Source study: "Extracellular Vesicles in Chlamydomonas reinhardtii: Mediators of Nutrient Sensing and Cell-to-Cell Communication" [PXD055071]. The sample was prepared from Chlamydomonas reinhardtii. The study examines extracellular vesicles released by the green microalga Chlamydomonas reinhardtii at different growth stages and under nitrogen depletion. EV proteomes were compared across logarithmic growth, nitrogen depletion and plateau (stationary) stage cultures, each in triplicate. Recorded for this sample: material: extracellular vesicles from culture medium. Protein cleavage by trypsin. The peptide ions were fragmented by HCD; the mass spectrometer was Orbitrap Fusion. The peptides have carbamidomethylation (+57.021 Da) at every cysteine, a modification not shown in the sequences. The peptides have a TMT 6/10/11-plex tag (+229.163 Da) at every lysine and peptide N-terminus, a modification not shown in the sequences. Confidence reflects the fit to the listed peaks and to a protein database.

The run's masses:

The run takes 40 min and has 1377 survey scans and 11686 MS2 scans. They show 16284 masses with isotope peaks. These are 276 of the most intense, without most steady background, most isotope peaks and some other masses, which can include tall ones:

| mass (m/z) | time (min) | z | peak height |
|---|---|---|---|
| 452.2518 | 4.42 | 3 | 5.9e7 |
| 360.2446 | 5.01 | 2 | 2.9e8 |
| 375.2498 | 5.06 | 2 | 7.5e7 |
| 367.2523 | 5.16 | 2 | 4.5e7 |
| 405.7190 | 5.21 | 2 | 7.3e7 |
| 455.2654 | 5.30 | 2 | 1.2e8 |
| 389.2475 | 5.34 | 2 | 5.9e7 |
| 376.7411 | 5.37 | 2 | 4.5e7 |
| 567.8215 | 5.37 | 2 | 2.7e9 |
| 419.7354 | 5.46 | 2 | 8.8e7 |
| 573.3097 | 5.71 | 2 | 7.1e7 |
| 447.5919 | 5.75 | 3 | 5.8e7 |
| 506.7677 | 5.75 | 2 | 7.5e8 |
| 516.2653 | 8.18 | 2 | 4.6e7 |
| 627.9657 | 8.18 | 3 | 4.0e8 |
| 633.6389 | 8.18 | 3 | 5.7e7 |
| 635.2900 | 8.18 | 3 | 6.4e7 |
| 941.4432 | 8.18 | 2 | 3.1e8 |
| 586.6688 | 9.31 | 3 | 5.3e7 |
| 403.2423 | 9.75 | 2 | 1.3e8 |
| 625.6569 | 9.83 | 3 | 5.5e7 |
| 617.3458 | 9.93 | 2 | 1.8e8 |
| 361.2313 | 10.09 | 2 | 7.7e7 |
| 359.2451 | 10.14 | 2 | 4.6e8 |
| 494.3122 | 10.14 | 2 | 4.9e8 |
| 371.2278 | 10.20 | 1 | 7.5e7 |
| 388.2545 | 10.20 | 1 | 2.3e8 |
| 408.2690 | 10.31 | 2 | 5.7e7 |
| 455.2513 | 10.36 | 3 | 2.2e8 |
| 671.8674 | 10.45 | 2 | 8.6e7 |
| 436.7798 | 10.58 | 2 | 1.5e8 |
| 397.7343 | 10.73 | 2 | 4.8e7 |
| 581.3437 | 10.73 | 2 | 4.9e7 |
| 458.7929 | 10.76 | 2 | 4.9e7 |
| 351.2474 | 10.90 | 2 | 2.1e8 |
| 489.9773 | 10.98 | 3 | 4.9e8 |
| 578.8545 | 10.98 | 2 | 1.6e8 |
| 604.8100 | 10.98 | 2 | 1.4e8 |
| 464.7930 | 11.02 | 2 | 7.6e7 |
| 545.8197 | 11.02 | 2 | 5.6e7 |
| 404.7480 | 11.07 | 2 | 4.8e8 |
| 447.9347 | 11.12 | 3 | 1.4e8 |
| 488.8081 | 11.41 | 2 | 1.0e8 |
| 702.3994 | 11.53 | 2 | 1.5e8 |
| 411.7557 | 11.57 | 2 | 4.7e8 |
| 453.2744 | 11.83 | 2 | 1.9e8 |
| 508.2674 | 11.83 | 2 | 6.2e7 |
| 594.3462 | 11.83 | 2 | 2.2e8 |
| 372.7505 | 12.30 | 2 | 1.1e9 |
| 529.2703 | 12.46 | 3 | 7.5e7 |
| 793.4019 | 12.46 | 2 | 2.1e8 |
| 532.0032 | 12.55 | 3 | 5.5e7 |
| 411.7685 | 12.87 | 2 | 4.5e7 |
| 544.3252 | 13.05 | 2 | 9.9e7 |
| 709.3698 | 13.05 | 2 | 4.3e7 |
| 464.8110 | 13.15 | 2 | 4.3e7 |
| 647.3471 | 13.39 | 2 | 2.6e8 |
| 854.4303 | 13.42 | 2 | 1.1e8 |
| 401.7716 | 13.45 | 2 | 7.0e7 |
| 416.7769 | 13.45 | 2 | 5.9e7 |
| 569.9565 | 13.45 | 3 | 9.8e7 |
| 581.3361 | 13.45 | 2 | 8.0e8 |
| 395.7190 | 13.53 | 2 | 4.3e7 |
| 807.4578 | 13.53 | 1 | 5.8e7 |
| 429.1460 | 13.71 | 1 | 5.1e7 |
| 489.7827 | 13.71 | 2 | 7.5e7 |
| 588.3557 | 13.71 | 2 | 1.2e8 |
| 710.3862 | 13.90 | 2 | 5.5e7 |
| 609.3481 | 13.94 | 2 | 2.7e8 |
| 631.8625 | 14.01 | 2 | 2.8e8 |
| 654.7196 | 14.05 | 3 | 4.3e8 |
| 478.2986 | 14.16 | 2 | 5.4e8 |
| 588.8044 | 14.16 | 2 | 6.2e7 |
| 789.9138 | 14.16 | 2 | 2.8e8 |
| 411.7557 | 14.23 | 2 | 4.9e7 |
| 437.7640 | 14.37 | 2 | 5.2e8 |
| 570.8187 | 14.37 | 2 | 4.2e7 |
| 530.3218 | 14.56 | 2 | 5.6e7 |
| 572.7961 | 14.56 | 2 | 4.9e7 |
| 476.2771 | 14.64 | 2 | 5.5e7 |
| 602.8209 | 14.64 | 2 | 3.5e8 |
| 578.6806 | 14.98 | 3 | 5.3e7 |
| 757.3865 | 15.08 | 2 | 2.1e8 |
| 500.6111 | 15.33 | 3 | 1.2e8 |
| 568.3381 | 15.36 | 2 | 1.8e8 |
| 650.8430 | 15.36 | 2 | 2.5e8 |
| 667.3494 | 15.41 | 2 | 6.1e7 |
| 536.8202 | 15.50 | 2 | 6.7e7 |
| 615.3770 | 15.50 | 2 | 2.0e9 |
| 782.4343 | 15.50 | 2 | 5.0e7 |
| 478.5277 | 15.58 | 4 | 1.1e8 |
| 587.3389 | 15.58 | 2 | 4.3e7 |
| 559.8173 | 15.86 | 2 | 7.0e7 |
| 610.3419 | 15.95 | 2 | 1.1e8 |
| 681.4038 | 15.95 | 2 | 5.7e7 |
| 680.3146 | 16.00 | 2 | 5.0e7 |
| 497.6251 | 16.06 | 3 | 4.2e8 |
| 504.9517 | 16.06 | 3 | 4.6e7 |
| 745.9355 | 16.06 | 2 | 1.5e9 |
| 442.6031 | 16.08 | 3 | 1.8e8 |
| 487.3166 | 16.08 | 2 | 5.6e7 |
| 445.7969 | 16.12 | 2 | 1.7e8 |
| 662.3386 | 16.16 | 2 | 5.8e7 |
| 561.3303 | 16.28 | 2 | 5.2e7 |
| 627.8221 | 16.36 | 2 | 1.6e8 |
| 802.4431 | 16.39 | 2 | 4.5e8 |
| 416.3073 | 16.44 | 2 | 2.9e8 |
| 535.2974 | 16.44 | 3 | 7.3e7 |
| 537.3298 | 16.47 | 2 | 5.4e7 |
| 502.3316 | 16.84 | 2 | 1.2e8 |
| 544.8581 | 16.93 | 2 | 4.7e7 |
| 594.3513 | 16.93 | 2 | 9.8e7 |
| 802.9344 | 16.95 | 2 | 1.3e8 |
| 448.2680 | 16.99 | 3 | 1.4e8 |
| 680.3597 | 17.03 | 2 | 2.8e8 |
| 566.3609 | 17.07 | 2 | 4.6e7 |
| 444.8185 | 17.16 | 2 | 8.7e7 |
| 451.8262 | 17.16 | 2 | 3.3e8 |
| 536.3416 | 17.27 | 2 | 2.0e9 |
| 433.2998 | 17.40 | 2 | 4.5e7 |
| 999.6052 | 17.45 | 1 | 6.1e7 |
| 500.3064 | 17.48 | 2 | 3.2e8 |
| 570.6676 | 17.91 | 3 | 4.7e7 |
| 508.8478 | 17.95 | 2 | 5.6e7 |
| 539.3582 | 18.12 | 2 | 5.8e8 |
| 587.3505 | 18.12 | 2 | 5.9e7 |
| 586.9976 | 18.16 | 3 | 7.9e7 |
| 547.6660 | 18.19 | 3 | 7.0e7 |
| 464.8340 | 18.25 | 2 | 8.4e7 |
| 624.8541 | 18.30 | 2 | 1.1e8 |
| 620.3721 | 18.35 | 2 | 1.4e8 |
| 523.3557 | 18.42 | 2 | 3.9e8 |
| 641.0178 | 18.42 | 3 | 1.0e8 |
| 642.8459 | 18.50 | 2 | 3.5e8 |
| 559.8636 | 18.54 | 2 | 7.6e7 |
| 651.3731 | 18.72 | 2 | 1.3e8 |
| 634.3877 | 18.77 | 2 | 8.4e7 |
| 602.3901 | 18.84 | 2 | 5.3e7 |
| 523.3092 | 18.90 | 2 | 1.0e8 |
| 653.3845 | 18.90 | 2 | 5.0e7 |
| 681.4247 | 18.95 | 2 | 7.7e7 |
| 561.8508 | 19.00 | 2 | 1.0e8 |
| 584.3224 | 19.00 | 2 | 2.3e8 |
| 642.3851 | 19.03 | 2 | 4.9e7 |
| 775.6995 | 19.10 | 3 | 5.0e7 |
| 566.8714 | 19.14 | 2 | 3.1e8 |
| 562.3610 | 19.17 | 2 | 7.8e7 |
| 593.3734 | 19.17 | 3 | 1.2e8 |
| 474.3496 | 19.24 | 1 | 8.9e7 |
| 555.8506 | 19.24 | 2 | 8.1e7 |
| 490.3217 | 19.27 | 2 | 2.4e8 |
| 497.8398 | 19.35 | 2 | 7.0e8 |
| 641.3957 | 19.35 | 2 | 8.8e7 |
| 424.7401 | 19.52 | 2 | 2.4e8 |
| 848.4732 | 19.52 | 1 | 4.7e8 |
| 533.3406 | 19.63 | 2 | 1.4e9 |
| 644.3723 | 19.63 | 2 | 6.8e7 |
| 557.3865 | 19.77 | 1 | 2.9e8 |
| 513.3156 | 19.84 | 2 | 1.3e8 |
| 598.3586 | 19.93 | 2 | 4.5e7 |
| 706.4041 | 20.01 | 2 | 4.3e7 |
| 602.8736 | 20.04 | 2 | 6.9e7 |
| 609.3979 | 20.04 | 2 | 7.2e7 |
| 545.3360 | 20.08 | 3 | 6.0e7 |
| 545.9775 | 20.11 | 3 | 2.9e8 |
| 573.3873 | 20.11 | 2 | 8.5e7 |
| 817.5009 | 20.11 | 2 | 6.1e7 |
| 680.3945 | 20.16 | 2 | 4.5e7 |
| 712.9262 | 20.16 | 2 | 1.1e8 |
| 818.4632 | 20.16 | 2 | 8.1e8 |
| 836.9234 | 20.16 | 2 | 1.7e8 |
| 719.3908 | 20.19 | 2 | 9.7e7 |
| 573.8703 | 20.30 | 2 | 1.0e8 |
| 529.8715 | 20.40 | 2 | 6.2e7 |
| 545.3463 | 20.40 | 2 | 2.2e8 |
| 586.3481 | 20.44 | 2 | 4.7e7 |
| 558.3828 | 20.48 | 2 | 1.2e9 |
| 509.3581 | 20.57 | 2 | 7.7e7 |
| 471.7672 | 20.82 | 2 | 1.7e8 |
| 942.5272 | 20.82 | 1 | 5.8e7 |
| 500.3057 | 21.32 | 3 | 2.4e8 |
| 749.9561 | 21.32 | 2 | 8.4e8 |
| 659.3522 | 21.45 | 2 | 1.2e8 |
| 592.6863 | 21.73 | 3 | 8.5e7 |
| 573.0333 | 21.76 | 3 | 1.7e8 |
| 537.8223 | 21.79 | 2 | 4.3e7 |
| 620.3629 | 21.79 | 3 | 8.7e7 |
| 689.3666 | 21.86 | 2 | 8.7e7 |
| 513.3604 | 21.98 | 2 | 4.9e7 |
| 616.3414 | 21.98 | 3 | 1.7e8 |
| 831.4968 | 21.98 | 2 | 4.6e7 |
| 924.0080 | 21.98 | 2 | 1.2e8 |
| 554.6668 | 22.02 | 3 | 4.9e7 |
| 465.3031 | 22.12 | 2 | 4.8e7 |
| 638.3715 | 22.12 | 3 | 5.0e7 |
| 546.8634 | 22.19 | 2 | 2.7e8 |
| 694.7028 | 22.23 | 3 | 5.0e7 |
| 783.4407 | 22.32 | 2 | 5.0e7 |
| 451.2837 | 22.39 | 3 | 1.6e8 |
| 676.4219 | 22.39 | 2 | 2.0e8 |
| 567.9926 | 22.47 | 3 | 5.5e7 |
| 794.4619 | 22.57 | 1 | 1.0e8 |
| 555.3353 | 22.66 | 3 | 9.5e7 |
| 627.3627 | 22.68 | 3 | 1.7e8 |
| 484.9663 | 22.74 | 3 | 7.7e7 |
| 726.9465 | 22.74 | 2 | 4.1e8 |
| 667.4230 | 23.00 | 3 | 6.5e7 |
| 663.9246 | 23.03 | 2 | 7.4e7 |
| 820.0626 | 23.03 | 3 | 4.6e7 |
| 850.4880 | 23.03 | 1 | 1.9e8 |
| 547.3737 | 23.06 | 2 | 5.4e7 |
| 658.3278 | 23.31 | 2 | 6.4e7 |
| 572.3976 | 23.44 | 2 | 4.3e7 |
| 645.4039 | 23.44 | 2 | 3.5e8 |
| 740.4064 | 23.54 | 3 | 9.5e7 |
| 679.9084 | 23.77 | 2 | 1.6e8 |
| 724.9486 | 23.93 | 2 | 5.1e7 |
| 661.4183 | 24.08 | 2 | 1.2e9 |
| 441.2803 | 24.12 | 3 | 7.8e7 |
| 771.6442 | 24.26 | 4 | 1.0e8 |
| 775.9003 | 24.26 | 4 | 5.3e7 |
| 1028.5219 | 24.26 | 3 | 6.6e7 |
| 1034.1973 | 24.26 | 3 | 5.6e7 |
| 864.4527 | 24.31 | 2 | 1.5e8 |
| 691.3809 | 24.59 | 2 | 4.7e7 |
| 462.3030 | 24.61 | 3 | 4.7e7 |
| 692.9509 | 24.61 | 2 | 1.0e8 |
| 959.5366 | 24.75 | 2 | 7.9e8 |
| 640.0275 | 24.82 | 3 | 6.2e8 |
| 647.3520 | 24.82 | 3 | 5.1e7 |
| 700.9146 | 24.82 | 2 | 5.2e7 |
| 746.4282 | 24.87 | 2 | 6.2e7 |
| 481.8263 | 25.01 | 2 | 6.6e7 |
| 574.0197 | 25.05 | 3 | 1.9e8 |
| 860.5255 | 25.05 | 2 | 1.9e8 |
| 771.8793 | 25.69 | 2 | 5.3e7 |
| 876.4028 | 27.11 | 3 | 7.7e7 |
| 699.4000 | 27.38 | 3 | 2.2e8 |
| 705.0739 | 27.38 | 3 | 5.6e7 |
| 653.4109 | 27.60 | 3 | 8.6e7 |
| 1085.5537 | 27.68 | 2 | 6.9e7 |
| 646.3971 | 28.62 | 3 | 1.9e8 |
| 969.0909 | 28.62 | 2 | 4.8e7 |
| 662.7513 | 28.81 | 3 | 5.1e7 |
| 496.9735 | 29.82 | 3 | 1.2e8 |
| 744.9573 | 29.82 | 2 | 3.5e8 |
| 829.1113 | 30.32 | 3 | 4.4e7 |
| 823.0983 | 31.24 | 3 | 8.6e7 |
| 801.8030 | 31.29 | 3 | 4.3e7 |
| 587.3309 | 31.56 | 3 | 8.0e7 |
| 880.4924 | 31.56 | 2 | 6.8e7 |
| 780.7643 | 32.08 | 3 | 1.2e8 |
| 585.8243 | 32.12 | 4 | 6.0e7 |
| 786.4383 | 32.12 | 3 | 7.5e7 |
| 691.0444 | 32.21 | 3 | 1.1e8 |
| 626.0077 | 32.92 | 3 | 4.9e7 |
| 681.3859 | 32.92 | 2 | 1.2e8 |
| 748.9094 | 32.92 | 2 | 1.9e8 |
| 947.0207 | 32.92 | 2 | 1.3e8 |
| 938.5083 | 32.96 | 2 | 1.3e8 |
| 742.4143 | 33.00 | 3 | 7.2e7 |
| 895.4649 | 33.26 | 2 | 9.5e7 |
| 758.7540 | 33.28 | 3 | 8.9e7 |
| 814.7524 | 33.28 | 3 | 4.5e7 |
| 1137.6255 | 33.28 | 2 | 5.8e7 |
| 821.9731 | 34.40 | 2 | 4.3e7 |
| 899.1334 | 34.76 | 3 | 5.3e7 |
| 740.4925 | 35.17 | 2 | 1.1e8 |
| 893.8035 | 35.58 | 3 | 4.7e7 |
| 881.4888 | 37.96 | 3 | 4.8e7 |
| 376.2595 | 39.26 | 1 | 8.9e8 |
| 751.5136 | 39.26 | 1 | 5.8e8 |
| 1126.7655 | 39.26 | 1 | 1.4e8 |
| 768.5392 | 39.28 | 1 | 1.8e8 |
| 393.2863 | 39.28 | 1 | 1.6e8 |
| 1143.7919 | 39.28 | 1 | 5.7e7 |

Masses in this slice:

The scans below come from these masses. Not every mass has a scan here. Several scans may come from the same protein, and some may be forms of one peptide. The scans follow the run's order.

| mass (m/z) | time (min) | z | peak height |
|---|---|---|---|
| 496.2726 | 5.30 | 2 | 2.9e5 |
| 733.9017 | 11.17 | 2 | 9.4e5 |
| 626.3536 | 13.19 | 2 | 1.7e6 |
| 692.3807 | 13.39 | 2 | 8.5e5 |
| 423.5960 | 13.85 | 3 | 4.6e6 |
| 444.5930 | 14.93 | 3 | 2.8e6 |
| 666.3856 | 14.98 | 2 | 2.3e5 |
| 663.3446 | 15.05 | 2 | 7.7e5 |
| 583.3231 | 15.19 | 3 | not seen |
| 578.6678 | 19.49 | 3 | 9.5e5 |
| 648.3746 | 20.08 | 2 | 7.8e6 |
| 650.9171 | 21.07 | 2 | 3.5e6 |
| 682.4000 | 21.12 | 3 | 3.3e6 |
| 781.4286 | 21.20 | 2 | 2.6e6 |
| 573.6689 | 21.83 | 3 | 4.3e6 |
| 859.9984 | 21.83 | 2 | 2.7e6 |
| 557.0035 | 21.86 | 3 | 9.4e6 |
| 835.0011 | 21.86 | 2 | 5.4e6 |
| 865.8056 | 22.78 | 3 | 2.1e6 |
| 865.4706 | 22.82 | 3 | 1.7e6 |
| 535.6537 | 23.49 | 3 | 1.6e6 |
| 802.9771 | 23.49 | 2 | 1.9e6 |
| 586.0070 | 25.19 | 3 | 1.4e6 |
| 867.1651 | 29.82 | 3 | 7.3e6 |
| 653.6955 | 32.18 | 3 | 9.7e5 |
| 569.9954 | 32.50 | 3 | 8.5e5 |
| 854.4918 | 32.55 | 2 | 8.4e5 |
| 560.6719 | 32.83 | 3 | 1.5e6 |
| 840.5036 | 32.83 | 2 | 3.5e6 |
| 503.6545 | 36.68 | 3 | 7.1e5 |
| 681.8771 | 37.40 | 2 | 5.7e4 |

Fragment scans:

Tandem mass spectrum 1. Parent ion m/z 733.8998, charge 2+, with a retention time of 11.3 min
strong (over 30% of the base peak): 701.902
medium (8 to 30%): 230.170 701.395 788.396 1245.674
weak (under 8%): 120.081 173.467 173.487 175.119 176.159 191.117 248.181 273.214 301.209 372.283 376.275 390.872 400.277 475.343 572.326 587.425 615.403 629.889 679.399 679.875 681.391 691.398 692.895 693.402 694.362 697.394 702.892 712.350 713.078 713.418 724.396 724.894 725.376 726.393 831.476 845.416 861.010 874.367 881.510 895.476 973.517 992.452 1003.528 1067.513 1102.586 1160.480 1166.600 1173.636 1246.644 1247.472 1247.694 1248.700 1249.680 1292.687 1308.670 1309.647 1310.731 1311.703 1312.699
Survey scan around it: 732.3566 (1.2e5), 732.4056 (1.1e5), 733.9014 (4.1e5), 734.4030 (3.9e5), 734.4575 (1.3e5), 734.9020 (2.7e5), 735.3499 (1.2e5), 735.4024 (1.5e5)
Fragment ions: 230.170 is intact tag; 273.214 is a(1); 301.209 is b(1); 372.283 is a(2); 376.275 is y(1); 400.277 is b(2); 475.343 is y(2); 572.326 is b(4); 615.403 is y(4)-CH4SO; 679.399 is y(4); 701.902 is precursor-CH4SO^2; 724.894 is precursor-H2O^2; 725.376 is precursor-NH3^2; 788.396 is b(6); 831.476 is y(6)-CH4SO; 845.416 is b(7); 895.476 is y(6); 992.452 is b(8); 1003.528 is y(8)-CH4SO; 1067.513 is y(8); 1102.586 is y(9)-CH4SO; 1166.600 is y(9)
Proposed sequence: AVGDTDGM[+15.9949]VK
Estimated probability: 99%
Not ruled out: none
Source protein: Dihydrolipoyl dehydrogenase (CHLRE_18g749847v5, A8J1T4)

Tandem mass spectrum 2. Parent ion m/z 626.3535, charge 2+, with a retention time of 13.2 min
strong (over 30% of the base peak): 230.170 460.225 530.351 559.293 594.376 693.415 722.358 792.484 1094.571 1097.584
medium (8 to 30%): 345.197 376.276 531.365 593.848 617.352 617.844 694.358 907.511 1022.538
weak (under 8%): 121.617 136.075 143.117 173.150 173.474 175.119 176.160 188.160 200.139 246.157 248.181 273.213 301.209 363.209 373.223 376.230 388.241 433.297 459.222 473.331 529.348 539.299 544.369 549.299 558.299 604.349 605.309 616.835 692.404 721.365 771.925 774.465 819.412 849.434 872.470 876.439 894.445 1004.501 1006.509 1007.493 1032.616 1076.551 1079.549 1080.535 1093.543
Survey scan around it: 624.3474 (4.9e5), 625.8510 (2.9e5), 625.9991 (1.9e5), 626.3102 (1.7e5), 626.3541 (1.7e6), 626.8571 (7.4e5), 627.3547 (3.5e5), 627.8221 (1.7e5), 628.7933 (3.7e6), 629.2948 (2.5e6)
Fragment ions: 136.075 is imm Y; 230.170 is intact tag; 345.197 is b(1); 376.276 is y(1); 433.297 is y(2); 460.225 is b(2); 530.351 is y(3); 559.293 is b(3); 617.352 is precursor-H2O^2; 617.844 is precursor-NH3^2; 693.415 is y(4); 694.358 is a(4); 722.358 is b(4); 792.484 is y(5); 819.412 is b(5); 876.439 is b(6); 907.511 is y(6)
Proposed sequence: DDVYPGK
Estimated probability: 99%
Not ruled out: none
Source protein: Pyrrolo-quinoline quinone repeat domain-containing protein (CHLRE_01g017600v5, A0A2K3E5U2)

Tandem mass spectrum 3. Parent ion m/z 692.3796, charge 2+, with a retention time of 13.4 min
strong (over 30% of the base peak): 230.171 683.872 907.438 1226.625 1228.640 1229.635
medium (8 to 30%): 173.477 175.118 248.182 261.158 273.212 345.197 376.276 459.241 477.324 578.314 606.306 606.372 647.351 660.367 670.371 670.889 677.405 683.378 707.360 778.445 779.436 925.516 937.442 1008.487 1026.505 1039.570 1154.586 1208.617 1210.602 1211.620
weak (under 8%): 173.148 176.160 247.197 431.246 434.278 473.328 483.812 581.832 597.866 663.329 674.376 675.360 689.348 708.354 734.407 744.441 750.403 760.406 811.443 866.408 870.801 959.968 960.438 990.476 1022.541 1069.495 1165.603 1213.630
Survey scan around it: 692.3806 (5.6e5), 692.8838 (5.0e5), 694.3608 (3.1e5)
Fragment ions: 230.171 is intact tag; 345.197 is b(1); 376.276 is y(1); 431.246 is a(2); 459.241 is b(2); 477.324 is y(2); 578.314 is a(3); 606.306 is b(3); 606.372 is y(3); 677.405 is y(4); 683.378 is precursor-H2O^2; 683.872 is precursor-NH3^2; 689.348 is b(4)-H2O; 707.360 is b(4); 778.445 is y(5); 907.438 is b(6); 925.516 is y(6); 990.476 is b(7)-H2O; 1008.487 is b(7); 1022.541 is y(7)-NH3; 1039.570 is y(7)
Proposed sequence: DNFTAETK
Estimated probability: 99%
Not ruled out: none
Source protein: Uncharacterized protein (CHLRE_09g408300v5, A0A2K3DFE9)

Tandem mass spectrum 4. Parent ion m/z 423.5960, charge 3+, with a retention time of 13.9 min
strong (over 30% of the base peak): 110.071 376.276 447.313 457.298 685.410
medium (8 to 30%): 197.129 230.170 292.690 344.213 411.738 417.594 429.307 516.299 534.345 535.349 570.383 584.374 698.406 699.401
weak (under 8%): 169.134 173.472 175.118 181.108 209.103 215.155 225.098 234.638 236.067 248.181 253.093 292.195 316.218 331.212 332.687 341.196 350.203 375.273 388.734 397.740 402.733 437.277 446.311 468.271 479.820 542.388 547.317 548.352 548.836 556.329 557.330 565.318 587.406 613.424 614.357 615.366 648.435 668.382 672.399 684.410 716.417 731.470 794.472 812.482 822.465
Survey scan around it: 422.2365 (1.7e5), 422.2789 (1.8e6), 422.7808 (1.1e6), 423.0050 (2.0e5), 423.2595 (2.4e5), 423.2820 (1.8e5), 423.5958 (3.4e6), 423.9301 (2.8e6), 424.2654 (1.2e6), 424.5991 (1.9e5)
Fragment ions: 110.071 is imm H; 181.108 is HA-CO internal; 209.103 is HA internal; 225.098 is DH-CO internal; 230.170 is intact tag; 253.093 is DH internal; 292.690 is y(3)^2; 316.218 is a(1); 341.196 is y(4)-H2O^2; 344.213 is b(1); 350.203 is y(4)^2; 376.276 is y(1); 397.740 is y(5)-H2O^2; 402.733 is b(5)-H2O^2; 411.738 is b(5)^2; 417.594 is precursor-H2O^3; 429.307 is a(2); 447.313 is y(2); 457.298 is b(2); 542.388 is a(3); 570.383 is b(3); 584.374 is y(3); 668.382 is b(4)-NH3; 685.410 is b(4); 699.401 is y(4); 794.472 is y(5)-H2O; 812.482 is y(5); 822.465 is b(5)
Proposed sequence: NILDHAK
Estimated probability: 99%
Not ruled out: none
Source protein: UDP-glucose 6-dehydrogenase (CHLRE_06g278185v5, A8J914)

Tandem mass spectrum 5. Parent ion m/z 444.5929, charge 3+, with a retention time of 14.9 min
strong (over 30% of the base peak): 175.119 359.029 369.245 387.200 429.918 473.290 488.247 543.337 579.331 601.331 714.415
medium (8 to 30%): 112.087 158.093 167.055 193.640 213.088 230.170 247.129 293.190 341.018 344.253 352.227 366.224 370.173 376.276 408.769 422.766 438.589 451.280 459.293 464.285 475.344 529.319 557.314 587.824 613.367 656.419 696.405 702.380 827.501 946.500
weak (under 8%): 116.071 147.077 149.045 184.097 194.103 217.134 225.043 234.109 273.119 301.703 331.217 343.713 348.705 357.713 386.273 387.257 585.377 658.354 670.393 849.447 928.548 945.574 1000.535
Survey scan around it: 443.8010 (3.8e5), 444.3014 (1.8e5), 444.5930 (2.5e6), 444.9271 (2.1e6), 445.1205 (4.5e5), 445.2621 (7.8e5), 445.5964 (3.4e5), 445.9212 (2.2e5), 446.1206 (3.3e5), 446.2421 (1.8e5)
Fragment ions: 112.087 is imm R-NH3; 158.093 is y(1)-NH3; 175.119 is y(1); 193.640 is b(1)^2; 194.103 is y(3)^2; 213.088 is PD internal; 230.170 is intact tag; 273.119 is y(2)-NH3; 357.713 is b(4)-NH3^2; 366.224 is b(4)^2; 370.173 is y(3)-NH3; 386.273 is b(1); 387.200 is y(3); 422.766 is b(5)^2; 438.589 is precursor-H2O^3; 464.285 is b(6)-H2O^2; 473.290 is b(6)^2; 488.247 is y(4); 579.331 is b(8)^2; 601.331 is y(5); 613.367 is b(3)-NH3; 702.380 is y(6); 714.415 is b(4)-NH3; 827.501 is b(5)-NH3; 849.447 is y(7); 928.548 is b(6)-NH3; 945.574 is b(6); 946.500 is y(8)
Proposed sequence: RPFTLTPDR
Estimated probability: 99%
Not ruled out: none
Source protein: Pyrrolo-quinoline quinone repeat domain-containing protein (CHLRE_01g017600v5, A0A2K3E5U2)

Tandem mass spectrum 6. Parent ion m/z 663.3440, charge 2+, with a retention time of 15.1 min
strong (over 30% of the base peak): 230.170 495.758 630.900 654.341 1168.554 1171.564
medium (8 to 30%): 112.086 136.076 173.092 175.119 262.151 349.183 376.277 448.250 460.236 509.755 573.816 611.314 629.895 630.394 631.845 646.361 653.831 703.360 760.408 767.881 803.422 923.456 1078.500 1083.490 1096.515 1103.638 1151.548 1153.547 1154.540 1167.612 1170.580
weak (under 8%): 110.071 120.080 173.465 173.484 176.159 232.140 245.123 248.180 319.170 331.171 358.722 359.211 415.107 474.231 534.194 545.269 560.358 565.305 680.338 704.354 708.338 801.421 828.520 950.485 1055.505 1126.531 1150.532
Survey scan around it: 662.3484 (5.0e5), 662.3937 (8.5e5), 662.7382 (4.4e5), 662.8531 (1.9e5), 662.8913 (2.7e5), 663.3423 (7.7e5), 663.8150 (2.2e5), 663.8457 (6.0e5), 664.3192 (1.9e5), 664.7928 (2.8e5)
Fragment ions: 112.086 is imm R-NH3; 120.080 is imm F; 175.119 is y(1); 230.170 is intact tag; 232.140 is y(2); 654.341 is precursor-H2O^2; 704.354 is b(4); 803.422 is b(5); 950.485 is b(6); 1151.548 is b(9)
Proposed sequence: W[+31.9898]GQAVFSGGR
Estimated probability: 35%
Not ruled out: none
Source protein: Vegetative cell wall protein gp1 (GP1, Q9FPQ6), if the peptide is right

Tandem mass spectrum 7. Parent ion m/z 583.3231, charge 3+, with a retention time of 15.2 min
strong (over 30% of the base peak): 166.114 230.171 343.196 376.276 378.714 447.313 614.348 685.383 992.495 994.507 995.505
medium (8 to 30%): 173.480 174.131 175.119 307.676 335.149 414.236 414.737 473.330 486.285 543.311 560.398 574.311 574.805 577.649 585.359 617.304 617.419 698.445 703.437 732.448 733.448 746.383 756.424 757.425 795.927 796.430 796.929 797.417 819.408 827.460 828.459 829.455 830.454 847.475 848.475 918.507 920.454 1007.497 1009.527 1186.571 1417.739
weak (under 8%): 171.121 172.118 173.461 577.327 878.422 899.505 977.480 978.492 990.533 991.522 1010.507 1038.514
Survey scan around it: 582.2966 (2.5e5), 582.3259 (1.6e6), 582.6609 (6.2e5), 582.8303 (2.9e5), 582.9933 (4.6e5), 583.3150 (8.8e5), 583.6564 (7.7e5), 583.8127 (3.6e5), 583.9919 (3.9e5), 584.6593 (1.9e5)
Fragment ions: 166.114 is y(2)^2; 175.119 is y(1); 230.171 is intact tag; 486.285 is b(3); 577.327 is precursor-H2O^3; 577.649 is precursor-NH3^3; 585.359 is b(4); 698.445 is b(5); 1417.739 is b(12)
Proposed sequence: AANVLLSSSETDRR
Estimated probability: 45%
Not ruled out: none
Source protein: Protein kinase domain-containing protein (CHLRE_16g649100v5, A0A2K3CSP4), if the peptide is right

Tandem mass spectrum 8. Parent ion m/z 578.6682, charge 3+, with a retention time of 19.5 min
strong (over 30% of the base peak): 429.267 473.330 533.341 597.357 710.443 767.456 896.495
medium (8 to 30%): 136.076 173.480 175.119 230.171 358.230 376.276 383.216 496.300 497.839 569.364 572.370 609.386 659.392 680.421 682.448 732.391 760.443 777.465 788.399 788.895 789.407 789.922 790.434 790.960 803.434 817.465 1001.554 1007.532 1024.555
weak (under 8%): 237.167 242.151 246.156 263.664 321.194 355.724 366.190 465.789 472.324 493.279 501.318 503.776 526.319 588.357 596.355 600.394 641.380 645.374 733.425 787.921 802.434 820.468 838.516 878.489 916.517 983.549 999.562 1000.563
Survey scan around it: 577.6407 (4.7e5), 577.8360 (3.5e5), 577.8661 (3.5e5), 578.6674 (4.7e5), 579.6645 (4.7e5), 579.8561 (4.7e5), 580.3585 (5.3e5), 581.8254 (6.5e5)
Fragment ions: 175.119 is y(1); 230.171 is intact tag; 242.151 is LQ internal; 246.156 is y(2); 358.230 is b(1); 366.190 is y(3)-NH3; 383.216 is y(3); 429.267 is b(2); 496.300 is y(4); 503.776 is y(9)-H2O^2; 526.319 is b(3); 569.364 is a(4); 597.357 is b(4); 609.386 is y(5); 680.421 is y(6); 682.448 is a(5); 710.443 is b(5); 767.456 is y(7); 878.489 is y(8)-H2O; 896.495 is y(8); 1007.532 is y(9)-NH3; 1024.555 is y(9)
Proposed sequence: QAPALQESALLHAR
Estimated probability: 99%
Not ruled out: none
Source protein: Uncharacterized protein (CHLRE_06g268800v5, A0A2K3DN83)

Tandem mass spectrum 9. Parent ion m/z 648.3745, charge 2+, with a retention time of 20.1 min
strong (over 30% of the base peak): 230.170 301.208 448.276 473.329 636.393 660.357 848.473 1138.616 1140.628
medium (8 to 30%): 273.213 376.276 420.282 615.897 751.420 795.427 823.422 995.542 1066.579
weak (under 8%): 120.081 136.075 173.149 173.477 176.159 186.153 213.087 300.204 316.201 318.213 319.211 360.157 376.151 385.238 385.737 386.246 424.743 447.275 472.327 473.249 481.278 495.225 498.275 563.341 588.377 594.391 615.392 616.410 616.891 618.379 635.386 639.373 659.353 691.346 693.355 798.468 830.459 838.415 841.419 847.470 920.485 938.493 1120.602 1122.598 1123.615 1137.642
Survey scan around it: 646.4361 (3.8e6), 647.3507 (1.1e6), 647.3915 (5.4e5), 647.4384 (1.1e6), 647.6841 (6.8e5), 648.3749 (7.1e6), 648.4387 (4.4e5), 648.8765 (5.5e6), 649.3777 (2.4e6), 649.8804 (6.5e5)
Fragment ions: 120.081 is imm F; 136.075 is imm Y; 213.087 is PD internal; 230.170 is intact tag; 273.213 is a(1); 301.208 is b(1); 360.157 is FPD internal; 376.151 is PDY internal; 376.276 is y(1); 420.282 is a(2); 424.743 is y(5)^2; 448.276 is b(2); 473.329 is y(2); 498.275 is y(6)^2; 618.379 is y(3)-H2O; 636.393 is y(3); 639.373 is precursor-H2O^2; 660.357 is b(4); 751.420 is y(4); 795.427 is a(5); 823.422 is b(5); 830.459 is y(5)-H2O; 848.473 is y(5); 995.542 is y(6)
Proposed sequence: AFPDYPK
Estimated probability: 99%
Not ruled out: none
Source protein: Uncharacterized protein (CHLRE_06g268800v5, A0A2K3DN83)

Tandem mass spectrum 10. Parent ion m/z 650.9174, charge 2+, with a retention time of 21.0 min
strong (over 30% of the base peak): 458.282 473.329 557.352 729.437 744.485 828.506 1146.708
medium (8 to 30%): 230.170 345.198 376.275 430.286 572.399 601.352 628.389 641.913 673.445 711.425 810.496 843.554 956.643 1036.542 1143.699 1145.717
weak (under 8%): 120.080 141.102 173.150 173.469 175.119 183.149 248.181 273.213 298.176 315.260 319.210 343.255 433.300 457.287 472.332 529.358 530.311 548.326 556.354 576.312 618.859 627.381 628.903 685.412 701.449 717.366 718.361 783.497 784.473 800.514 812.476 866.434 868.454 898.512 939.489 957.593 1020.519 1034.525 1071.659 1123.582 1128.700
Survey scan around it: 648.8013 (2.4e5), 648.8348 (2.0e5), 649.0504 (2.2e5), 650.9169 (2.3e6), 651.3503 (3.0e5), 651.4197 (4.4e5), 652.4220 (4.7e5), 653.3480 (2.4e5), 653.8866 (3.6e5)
Fragment ions: 230.170 is intact tag; 298.176 is TVP internal; 345.198 is b(1); 376.275 is y(1); 430.286 is a(2); 458.282 is b(2); 473.329 is y(2); 529.358 is a(3); 557.352 is b(3); 572.399 is y(3); 628.389 is b(4); 641.913 is precursor-H2O^2; 673.445 is y(4); 711.425 is b(5)-H2O; 729.437 is b(5); 744.485 is y(5); 800.514 is a(6); 810.496 is b(6)-H2O; 828.506 is b(6); 843.554 is y(6); 956.643 is y(7)
Proposed sequence: DLVATVPK
Estimated probability: 99%
Not ruled out: none
Source protein: Malonyl-CoA:ACP transacylase (MAT) domain-containing protein (CHLRE_14g621650v5, A0A2K3CY26)

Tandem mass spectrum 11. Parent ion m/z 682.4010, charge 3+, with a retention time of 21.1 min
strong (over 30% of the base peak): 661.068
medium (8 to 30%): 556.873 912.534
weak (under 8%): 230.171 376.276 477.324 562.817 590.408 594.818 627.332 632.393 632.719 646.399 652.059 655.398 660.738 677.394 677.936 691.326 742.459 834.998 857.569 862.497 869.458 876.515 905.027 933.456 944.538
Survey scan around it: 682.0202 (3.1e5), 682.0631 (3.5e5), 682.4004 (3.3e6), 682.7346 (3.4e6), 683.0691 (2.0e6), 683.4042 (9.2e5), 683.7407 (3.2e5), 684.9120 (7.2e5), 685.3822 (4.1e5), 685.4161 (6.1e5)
Fragment ions: 230.171 is intact tag; 376.276 is y(1); 477.324 is y(2); 556.873 is y(8)^2; 590.408 is y(3); 594.818 is b(8)^2; 627.332 is b(4)-CH4SO; 661.068 is precursor-CH4SO^3; 677.936 is y(10)^2; 691.326 is b(4); 742.459 is y(11)^2; 834.998 is y(13)^2; 857.569 is y(6); 869.458 is b(6)-CH4SO; 933.456 is b(6)
Proposed sequence: M[+15.9949]GQEIEVRPGIITK
Estimated probability: 99%
Not ruled out: none
Source protein: Elongation factor Tu, chloroplastic (CHLRE_02g098450v5, A8I232)

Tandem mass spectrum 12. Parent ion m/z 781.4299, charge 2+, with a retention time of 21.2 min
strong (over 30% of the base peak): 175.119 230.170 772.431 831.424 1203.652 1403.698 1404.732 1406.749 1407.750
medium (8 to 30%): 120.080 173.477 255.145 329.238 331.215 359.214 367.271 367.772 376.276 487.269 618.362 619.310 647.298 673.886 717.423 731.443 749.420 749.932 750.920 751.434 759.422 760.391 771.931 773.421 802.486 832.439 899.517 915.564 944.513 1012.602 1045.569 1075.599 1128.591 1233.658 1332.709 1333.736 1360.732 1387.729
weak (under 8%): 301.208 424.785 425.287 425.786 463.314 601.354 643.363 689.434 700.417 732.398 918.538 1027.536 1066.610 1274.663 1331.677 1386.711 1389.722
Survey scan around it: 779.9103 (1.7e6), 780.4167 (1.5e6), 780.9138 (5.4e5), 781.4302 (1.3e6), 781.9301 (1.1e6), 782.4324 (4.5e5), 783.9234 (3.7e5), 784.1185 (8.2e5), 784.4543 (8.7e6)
Fragment ions: 175.119 is y(1); 230.170 is intact tag; 331.215 is a(1); 359.214 is b(1); 487.269 is b(2); 618.362 is y(5); 619.310 is a(3); 647.298 is b(3); 731.443 is y(6); 732.398 is a(4); 760.391 is b(4); 772.431 is precursor-H2O^2; 802.486 is y(7); 831.424 is b(5); 915.564 is y(8); 944.513 is b(6); 1027.536 is b(7)-H2O; 1045.569 is b(7); 1075.599 is y(9); 1128.591 is b(8)-H2O; 1203.652 is y(10); 1274.663 is b(9); 1387.729 is b(10)
Proposed sequence: EQCLALTTQLR
Estimated probability: 99%
Not ruled out: none
Source protein: Photosystem I reaction center subunit II, chloroplastic (psaD, Q39615)

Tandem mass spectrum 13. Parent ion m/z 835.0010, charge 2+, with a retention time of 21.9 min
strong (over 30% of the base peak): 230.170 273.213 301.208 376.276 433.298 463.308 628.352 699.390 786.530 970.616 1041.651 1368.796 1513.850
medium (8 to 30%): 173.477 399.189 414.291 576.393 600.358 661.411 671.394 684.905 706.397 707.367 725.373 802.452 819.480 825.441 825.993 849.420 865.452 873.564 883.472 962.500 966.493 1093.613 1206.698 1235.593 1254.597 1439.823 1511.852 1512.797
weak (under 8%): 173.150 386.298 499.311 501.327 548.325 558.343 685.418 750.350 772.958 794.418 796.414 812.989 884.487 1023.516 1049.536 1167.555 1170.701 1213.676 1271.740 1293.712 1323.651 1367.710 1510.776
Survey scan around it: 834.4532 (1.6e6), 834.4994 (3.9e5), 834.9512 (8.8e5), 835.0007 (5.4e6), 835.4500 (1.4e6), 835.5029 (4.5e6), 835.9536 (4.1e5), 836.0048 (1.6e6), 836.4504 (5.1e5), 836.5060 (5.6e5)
Fragment ions: 230.170 is intact tag; 273.213 is a(1); 301.208 is b(1); 376.276 is y(1); 399.189 is PTEA internal; 463.308 is y(2); 499.311 is b(3); 576.393 is y(3); 600.358 is a(4); 628.352 is b(4); 671.394 is a(5); 684.905 is y(11)^2; 699.390 is b(5); 786.530 is y(5); 825.993 is precursor-H2O^2; 873.564 is y(6); 883.472 is b(7); 970.616 is y(7); 1041.651 is y(8); 1093.613 is b(9); 1170.701 is y(9); 1206.698 is b(10); 1271.740 is y(10); 1368.796 is y(11)
Proposed sequence: APTEAPSPLISK
Estimated probability: 99%
Not ruled out: none
Source protein: Uncharacterized protein (CHLRE_06g268800v5, A0A2K3DN83)

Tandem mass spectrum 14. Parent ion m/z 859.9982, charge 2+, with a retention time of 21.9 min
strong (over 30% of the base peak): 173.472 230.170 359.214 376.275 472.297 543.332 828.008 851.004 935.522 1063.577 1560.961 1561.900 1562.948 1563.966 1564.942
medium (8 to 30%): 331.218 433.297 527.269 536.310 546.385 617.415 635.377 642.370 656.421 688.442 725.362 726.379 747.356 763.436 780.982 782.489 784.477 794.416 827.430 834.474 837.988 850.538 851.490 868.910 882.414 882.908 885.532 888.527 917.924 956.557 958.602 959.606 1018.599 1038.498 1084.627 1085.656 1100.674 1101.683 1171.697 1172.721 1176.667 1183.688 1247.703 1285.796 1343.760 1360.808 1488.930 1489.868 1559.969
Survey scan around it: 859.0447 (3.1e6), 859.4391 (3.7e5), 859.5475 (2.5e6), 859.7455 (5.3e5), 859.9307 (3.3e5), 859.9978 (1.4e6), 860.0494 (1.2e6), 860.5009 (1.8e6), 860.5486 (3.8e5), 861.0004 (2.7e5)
Fragment ions: 230.170 is intact tag; 331.218 is a(1); 359.214 is b(1); 376.275 is y(1); 472.297 is b(2); 536.310 is y(2); 543.332 is b(3); 635.377 is y(3); 656.421 is b(4); 763.436 is y(4); 784.477 is b(5); 834.474 is y(5); 851.004 is precursor-H2O^2; 851.490 is precursor-NH3^2; 885.532 is b(6); 935.522 is y(6); 956.557 is b(7); 1063.577 is y(7); 1084.627 is b(8); 1176.667 is y(8); 1183.688 is b(9); 1247.703 is y(9); 1343.760 is y(10)-NH3; 1360.808 is y(10)
Proposed sequence: ELALQTAQVCK
Estimated probability: 99%
Not ruled out: none
Source protein: RNA helicase (CHLRE_04g223850v5, A8IT25)

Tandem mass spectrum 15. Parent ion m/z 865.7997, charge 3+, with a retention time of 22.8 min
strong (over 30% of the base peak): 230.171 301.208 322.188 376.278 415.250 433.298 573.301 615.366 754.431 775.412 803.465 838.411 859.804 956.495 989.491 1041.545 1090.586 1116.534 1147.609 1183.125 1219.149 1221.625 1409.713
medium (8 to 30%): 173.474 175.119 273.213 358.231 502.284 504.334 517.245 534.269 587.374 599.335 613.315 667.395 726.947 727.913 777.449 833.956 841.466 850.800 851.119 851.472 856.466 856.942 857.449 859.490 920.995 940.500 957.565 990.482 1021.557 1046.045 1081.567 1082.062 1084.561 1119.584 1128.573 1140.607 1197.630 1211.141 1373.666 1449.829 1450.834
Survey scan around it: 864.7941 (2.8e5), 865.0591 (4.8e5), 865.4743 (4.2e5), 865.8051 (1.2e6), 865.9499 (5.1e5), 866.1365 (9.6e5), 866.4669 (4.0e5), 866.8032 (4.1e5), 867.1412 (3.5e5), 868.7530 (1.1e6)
Fragment ions: 230.171 is intact tag; 273.213 is a(1); 301.208 is b(1); 376.278 is y(1); 415.250 is b(2); 433.298 is y(2); 504.334 is y(3); 573.301 is b(8)^2; 599.335 is b(4); 613.315 is b(9)-NH3^2; 667.395 is y(4); 727.913 is b(11)^2; 754.431 is y(5); 777.449 is b(12)^2; 803.465 is y(13)^2; 856.466 is b(14)^2; 857.449 is b(6)-NH3; 859.804 is precursor-NH3^3; 920.995 is b(15)^2; 940.500 is y(7); 989.491 is b(7); 1041.545 is y(8); 1046.045 is b(17)^2; 1081.567 is b(18)^2; 1082.062 is y(18)-NH3^2; 1090.586 is y(18)^2; 1128.573 is b(8)-NH3; 1140.607 is y(9); 1147.609 is y(19)^2; 1449.829 is y(12); 1450.834 is y(12)+i
Proposed sequence: ANPSFQDRPLVVTGESYAGK picked at isotope +1
Estimated probability: 90%
Not ruled out: none
Source protein: Carboxypeptidase (CHLRE_02g116500v5, A0A2K3E3E4)

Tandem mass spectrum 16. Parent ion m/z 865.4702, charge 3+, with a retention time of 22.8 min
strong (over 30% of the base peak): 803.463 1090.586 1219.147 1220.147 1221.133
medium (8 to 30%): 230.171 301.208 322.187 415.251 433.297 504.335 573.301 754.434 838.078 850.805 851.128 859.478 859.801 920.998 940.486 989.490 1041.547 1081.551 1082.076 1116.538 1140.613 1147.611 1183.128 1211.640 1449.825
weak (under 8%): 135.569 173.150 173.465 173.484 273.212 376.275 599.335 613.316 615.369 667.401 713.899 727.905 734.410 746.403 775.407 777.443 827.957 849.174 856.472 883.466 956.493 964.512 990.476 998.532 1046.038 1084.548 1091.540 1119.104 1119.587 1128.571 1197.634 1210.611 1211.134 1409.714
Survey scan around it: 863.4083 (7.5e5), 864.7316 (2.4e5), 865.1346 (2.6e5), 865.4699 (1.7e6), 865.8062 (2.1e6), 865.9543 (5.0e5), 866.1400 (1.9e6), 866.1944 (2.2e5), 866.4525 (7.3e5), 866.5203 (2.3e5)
Fragment ions: 230.171 is intact tag; 273.212 is a(1); 301.208 is b(1); 376.275 is y(1); 415.251 is b(2); 433.297 is y(2); 504.335 is y(3); 573.301 is b(8)^2; 599.335 is b(4); 613.316 is b(9)-NH3^2; 667.401 is y(4); 727.905 is b(11)^2; 746.403 is b(5); 754.434 is y(5); 777.443 is b(12)^2; 803.463 is y(13)^2; 827.957 is b(13)^2; 856.472 is b(14)^2; 859.478 is precursor-H2O^3; 859.801 is precursor-NH3^3; 883.466 is y(6); 920.998 is b(15)^2; 940.486 is y(7); 964.512 is b(16)^2; 989.490 is b(7); 998.532 is y(16)^2; 1041.547 is y(8); 1046.038 is b(17)^2; 1081.551 is b(18)^2; 1082.076 is y(18)-NH3^2; 1090.586 is y(18)^2; 1128.571 is b(8)-NH3; 1140.613 is y(9); 1147.611 is y(19)^2; 1449.825 is y(12)
Proposed sequence: ANPSFQDRPLVVTGESYAGK
Estimated probability: 99%
Not ruled out: none
Source protein: Carboxypeptidase (CHLRE_02g116500v5, A0A2K3E3E4)

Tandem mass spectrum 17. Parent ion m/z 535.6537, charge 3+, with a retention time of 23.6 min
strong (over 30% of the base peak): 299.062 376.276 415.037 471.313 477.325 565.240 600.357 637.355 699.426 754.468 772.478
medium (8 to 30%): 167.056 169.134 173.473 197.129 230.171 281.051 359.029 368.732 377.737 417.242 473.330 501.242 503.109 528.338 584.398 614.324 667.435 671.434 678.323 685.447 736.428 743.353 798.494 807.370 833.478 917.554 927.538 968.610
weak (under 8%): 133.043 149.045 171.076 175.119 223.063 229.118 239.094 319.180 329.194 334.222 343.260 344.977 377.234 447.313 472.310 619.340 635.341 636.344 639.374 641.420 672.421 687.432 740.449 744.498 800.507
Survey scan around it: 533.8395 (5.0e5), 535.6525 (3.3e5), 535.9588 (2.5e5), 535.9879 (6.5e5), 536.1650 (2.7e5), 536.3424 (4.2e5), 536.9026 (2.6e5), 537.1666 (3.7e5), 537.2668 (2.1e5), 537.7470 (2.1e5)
Fragment ions: 133.043 is imm C(cam); 169.134 is PV-CO internal; 197.129 is PV internal; 230.171 is intact tag; 319.180 is y(3)^2; 376.276 is y(1); 417.242 is y(5)^2; 471.313 is b(2); 477.325 is y(2); 584.398 is b(3); 619.340 is y(3)-H2O; 637.355 is y(3); 667.435 is b(4)-H2O; 685.447 is b(4); 736.428 is y(4); 754.468 is b(5)-H2O; 772.478 is b(5); 833.478 is y(5)
Proposed sequence: LQLTSPVCTK
Estimated probability: 99%
Not ruled out: none
Source protein: Elongation factor Tu, chloroplastic (CHLRE_02g098450v5, A8I232)

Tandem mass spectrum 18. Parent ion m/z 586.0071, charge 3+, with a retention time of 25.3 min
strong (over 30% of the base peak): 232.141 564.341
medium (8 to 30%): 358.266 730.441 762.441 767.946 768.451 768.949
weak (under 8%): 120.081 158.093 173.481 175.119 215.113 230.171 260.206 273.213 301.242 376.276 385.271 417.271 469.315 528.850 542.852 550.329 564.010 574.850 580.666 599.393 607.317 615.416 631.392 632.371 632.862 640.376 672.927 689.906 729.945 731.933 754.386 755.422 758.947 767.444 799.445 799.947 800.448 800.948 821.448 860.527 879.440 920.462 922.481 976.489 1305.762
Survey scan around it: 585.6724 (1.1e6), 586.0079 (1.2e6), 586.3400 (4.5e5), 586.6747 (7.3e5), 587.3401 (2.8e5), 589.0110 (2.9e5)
Fragment ions: 120.081 is imm F; 158.093 is y(1)-NH3; 175.119 is y(1); 215.113 is y(2)-NH3; 230.171 is intact tag; 232.141 is y(2); 417.271 is b(3)^2; 564.341 is precursor-CH4SO^3; 574.850 is b(6)^2; 607.317 is y(5); 631.392 is b(7)^2; 640.376 is y(9)^2; 689.906 is y(10)^2; 754.386 is y(6); 762.441 is b(9)^2; 922.481 is y(8)
Proposed sequence: M[+15.9949]VKPAFIFDGR picked at isotope +1
Estimated probability: 99%
Not ruled out: none
Source protein: UDP-glucose 6-dehydrogenase (CHLRE_06g278185v5, A8J914)

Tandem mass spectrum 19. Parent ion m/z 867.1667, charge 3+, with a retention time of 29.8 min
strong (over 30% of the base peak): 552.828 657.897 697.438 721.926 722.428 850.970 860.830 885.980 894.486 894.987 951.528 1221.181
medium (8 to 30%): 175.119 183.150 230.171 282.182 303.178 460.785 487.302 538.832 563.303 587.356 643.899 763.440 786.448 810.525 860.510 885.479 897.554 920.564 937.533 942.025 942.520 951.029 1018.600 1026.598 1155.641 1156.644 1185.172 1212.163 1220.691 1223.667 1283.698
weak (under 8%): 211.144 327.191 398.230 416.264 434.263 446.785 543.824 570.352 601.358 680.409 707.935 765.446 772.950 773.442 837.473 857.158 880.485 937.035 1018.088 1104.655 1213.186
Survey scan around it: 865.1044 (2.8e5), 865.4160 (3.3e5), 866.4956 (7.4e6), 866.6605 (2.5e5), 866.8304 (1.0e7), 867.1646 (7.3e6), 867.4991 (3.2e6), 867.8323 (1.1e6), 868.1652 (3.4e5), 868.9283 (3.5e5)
Fragment ions: 175.119 is y(1); 183.150 is PI-CO internal; 211.144 is PI internal; 230.171 is intact tag; 282.182 is PIA internal; 303.178 is y(3); 416.264 is y(4); 434.263 is b(2); 460.785 is b(4)^2; 487.302 is y(5); 543.824 is b(6)-H2O^2; 552.828 is b(6)^2; 563.303 is b(3); 601.358 is b(7)^2; 657.897 is b(8)^2; 680.409 is y(7)-NH3; 697.438 is y(7); 721.926 is b(9)^2; 722.428 is b(9)^2+i; 786.448 is b(10)^2; 810.525 is y(8); 850.970 is b(11)^2; 860.830 is precursor-NH3^3; 885.479 is b(12)-H2O^2; 885.980 is b(12)-NH3^2; 894.486 is b(12)^2; 894.987 is b(12)^2+i; 897.554 is y(9); 920.564 is b(4); 942.025 is b(13)-H2O^2; 942.520 is b(13)-NH3^2; 951.029 is b(13)^2; 951.528 is b(13)^2+i; 1018.088 is y(17)^2; 1026.598 is y(10); 1104.655 is b(6); 1155.641 is y(11); 1156.644 is y(11)+i; 1283.698 is y(12)
Proposed sequence: GFEKPSPIQEESIPIALAGR picked at isotope +2
Estimated probability: 99%
Not ruled out: none
Source protein: RNA helicase (CHLRE_04g223850v5, A8IT25)

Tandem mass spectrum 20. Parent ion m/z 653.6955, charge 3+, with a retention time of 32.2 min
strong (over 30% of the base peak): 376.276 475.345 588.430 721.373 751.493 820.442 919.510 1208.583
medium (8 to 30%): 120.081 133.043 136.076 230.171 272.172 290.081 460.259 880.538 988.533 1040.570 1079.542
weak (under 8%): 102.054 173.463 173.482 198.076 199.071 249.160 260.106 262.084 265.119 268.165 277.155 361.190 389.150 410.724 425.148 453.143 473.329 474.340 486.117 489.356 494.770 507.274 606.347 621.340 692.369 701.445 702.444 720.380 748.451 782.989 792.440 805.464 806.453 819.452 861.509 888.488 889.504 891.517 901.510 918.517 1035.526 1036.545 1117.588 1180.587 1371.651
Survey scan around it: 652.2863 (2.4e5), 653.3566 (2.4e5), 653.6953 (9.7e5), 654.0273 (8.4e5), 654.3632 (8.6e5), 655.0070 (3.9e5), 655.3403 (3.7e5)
Fragment ions: 102.054 is imm E; 133.043 is imm C(cam); 136.076 is imm Y; 230.171 is intact tag; 249.160 is YL-CO internal; 260.106 is VC internal; 262.084 is CE-CO internal; 277.155 is YL internal; 290.081 is CE internal; 376.276 is y(1); 389.150 is VCE internal; 453.143 is CEY internal; 475.345 is y(2); 507.274 is b(2); 588.430 is y(3); 606.347 is b(3); 721.373 is b(4); 751.493 is y(4); 820.442 is b(5); 880.538 is y(5); 891.517 is a(6); 919.510 is b(6); 1040.570 is y(6); 1079.542 is b(7); 1180.587 is a(8); 1208.583 is b(8); 1371.651 is b(9)
Proposed sequence: YNVDVVCEYLVK
Estimated probability: 99%
Not ruled out: none
Source protein: Elongation factor Tu, chloroplastic (CHLRE_02g098450v5, A8I232)

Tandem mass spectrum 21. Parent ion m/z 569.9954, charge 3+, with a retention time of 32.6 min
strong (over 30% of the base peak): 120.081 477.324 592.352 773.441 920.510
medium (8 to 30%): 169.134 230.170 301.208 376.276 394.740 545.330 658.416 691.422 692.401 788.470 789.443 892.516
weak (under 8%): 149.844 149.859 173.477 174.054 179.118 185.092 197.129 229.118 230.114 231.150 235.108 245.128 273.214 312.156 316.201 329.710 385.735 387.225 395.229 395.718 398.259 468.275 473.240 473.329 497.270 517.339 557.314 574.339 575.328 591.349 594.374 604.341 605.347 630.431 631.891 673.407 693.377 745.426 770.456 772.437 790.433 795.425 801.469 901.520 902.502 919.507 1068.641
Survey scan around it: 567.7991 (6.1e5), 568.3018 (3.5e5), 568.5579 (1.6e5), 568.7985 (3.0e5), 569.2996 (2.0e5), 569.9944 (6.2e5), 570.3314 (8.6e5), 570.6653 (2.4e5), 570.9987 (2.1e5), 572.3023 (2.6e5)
Fragment ions: 120.081 is imm F; 169.134 is PV-CO internal; 197.129 is PV internal; 229.118 is ID internal; 230.170 is intact tag; 245.128 is PF internal; 273.214 is a(1); 301.208 is b(1); 312.156 is PVN[+0.9840] internal; 376.276 is y(1); 385.735 is y(5)-H2O^2; 394.740 is y(5)^2; 398.259 is b(2); 468.275 is y(6)^2; 473.240 is PFID internal; 477.324 is y(2); 517.339 is a(3); 545.330 is b(3); 574.339 is y(3)-H2O; 575.328 is y(3)-NH3; 592.352 is y(3); 658.416 is b(4); 673.407 is y(4)-H2O; 691.422 is y(4); 770.456 is y(5)-H2O; 773.441 is b(5); 788.470 is y(5); 892.516 is a(6); 902.502 is b(6)-H2O; 920.510 is b(6)
Proposed sequence: APFIDFPVN[+0.9840]TK
Estimated probability: 99%
Not ruled out: none
Source protein: Apple domain-containing protein (CHLRE_09g397660v5, A0A2K3DER4)

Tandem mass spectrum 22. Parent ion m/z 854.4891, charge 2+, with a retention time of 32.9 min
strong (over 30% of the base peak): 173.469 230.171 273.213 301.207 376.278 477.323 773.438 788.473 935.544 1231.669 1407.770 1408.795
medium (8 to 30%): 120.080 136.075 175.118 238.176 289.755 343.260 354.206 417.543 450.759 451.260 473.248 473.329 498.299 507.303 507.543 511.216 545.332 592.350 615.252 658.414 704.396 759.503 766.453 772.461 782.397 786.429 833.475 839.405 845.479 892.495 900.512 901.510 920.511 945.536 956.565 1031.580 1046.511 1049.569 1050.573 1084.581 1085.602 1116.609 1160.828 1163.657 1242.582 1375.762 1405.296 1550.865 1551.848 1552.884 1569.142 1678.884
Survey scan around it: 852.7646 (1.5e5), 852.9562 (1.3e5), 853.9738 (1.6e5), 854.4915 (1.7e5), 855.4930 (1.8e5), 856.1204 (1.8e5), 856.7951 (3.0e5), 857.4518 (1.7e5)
Same neutral mass as scan 21, at another charge and at about the same time. Recurring here: that scan's b(3), b(4), b(5), b(6), y(1), y(2), y(3) and y(5).
Fragment ions: 120.080 is imm F; 230.171 is intact tag; 273.213 is a(1); 301.207 is b(1); 376.278 is y(1); 477.323 is y(2); 545.332 is b(3); 592.350 is y(3); 658.414 is b(4); 704.396 is y(10)^2; 773.438 is b(5); 788.473 is y(5); 845.479 is precursor-H2O^2; 920.511 is b(6); 935.544 is y(6); 1050.573 is y(7); 1116.609 is b(8); 1163.657 is y(8); 1231.669 is b(9); 1407.770 is y(10)
Proposed sequence: APFIDFPVN[+0.9840]TK
Estimated probability: 99%
Not ruled out: none
Source protein: Apple domain-containing protein (CHLRE_09g397660v5, A0A2K3DER4)

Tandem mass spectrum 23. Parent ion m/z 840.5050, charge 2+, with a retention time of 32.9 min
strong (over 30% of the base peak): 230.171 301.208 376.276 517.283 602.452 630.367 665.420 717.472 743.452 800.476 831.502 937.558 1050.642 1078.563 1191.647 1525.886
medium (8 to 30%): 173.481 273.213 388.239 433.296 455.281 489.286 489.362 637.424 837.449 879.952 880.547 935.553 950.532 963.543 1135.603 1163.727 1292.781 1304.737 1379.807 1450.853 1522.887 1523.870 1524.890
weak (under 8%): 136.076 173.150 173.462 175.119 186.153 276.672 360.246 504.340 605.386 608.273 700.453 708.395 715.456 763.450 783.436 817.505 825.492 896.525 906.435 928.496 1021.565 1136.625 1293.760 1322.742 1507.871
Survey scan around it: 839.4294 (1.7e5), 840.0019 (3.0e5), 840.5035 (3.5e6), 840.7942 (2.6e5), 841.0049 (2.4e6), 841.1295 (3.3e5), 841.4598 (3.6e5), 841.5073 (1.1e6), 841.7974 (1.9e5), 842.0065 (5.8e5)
Fragment ions: 136.076 is imm Y; 230.171 is intact tag; 273.213 is a(1); 301.208 is b(1); 360.246 is a(2); 376.276 is y(1); 388.239 is b(2); 489.286 is a(3); 489.362 is y(2); 517.283 is b(3); 602.452 is y(3); 630.367 is b(4); 700.453 is y(4)-NH3; 715.456 is a(5); 717.472 is y(4); 743.452 is b(5); 800.476 is b(6); 831.502 is precursor-H2O^2; 880.547 is y(5); 937.558 is y(6); 963.543 is b(7); 1050.642 is y(7); 1078.563 is b(8); 1163.727 is y(8); 1191.647 is b(9); 1292.781 is y(9); 1304.737 is b(10); 1379.807 is y(10)
Proposed sequence: ASEILGYDLLK
Estimated probability: 99%
Not ruled out: none
Source protein: Malonyl-CoA:ACP transacylase (MAT) domain-containing protein (CHLRE_14g621650v5, A0A2K3CY26)

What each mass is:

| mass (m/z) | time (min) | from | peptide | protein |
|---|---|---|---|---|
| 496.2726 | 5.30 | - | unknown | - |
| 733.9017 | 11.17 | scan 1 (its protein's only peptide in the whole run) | AVGDTDGM[+15.9949]VK | Dihydrolipoyl dehydrogenase (A8J1T4) (rests on one peptide) |
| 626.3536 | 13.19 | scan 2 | DDVYPGK | Pyrrolo-quinoline quinone repeat domain-containing protein (A0A2K3E5U2) |
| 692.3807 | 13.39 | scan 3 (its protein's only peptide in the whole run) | DNFTAETK | Uncharacterized protein (A0A2K3DFE9) (rests on one peptide) |
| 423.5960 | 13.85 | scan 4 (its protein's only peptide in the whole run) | NILDHAK | UDP-glucose 6-dehydrogenase (A8J914) (rests on one peptide) |
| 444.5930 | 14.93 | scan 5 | RPFTLTPDR | Pyrrolo-quinoline quinone repeat domain-containing protein (A0A2K3E5U2) |
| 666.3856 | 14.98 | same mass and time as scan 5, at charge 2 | RPFTLTPDR | Pyrrolo-quinoline quinone repeat domain-containing protein (A0A2K3E5U2) |
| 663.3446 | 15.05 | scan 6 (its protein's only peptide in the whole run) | W[+31.9898]GQAVFSGGR (only a guess) | GP1, if the peptide is right (rests on one peptide) |
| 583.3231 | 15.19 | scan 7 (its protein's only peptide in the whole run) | AANVLLSSSETDRR (only a guess) | Protein kinase domain-containing protein (A0A2K3CSP4), if the peptide is right (rests on one peptide) |
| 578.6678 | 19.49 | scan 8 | QAPALQESALLHAR | Uncharacterized protein (A0A2K3DN83) |
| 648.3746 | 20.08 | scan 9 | AFPDYPK | Uncharacterized protein (A0A2K3DN83) |
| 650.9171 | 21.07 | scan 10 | DLVATVPK | Malonyl-CoA:ACP transacylase (MAT) domain-containing protein (A0A2K3CY26) |
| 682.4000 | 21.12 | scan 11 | M[+15.9949]GQEIEVRPGIITK | Elongation factor Tu, chloroplastic (A8I232) |
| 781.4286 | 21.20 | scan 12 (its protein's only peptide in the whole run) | EQCLALTTQLR | psaD (rests on one peptide) |
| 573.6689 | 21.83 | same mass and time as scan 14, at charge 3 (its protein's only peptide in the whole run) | ELALQTAQVCK | RNA helicase (A8IT25) (rests on one peptide) |
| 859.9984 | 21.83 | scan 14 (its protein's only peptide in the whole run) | ELALQTAQVCK | RNA helicase (A8IT25) (rests on one peptide) |
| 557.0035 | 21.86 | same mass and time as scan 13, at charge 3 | APTEAPSPLISK | Uncharacterized protein (A0A2K3DN83) |
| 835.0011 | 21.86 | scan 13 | APTEAPSPLISK | Uncharacterized protein (A0A2K3DN83) |
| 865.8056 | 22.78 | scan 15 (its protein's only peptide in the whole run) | ANPSFQDRPLVVTGESYAGK picked at isotope +1 | Carboxypeptidase (A0A2K3E3E4) (rests on one peptide) |
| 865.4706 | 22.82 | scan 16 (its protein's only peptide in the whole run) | ANPSFQDRPLVVTGESYAGK | Carboxypeptidase (A0A2K3E3E4) (rests on one peptide) |
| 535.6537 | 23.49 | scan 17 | LQLTSPVCTK | Elongation factor Tu, chloroplastic (A8I232) |
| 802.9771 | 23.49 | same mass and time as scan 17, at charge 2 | LQLTSPVCTK | Elongation factor Tu, chloroplastic (A8I232) |
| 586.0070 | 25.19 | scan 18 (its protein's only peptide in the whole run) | M[+15.9949]VKPAFIFDGR picked at isotope +1 | UDP-glucose 6-dehydrogenase (A8J914) (rests on one peptide) |
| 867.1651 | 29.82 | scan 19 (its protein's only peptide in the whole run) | GFEKPSPIQEESIPIALAGR picked at isotope +2 | RNA helicase (A8IT25) (rests on one peptide) |
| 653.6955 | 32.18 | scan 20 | YNVDVVCEYLVK | Elongation factor Tu, chloroplastic (A8I232) |
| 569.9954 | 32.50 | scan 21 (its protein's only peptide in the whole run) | APFIDFPVN[+0.9840]TK | Apple domain-containing protein (A0A2K3DER4) (rests on one peptide) |
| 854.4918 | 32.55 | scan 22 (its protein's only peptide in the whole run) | APFIDFPVN[+0.9840]TK | Apple domain-containing protein (A0A2K3DER4) (rests on one peptide) |
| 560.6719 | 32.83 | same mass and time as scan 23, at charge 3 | ASEILGYDLLK | Malonyl-CoA:ACP transacylase (MAT) domain-containing protein (A0A2K3CY26) |
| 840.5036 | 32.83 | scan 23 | ASEILGYDLLK | Malonyl-CoA:ACP transacylase (MAT) domain-containing protein (A0A2K3CY26) |
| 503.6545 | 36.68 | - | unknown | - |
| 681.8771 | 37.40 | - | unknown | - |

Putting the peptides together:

- Scans 2 and 5: 2 peptides of Pyrrolo-quinoline quinone repeat domain-containing protein (CHLRE_01g017600v5, A0A2K3E5U2). These scans cover residues 316-322 and 540-548 of its 1038 residues.
- Scans 4 and 18: 2 peptides of UDP-glucose 6-dehydrogenase (CHLRE_06g278185v5, A8J914). These scans cover residues 437-454 of its 478 residues.
- Scans 8, 9 and 13: 3 peptides of Uncharacterized protein (CHLRE_06g268800v5, A0A2K3DN83). These scans cover residues 504-515, 526-539 and 1334-1340 of its 1355 residues.
- Scans 10 and 23: 2 peptides of Malonyl-CoA:ACP transacylase (MAT) domain-containing protein (CHLRE_14g621650v5, A0A2K3CY26). These scans cover residues 63-70 and 78-88 of its 349 residues.
- Scans 11, 17 and 20: 3 peptides of Elongation factor Tu, chloroplastic (CHLRE_02g098450v5, A8I232). These scans cover residues 221-232, 281-294 and 418-427 of its 462 residues.
- Scans 14 and 19: 2 peptides of RNA helicase (CHLRE_04g223850v5, A8IT25). These scans cover residues 50-69 and 110-120 of its 405 residues.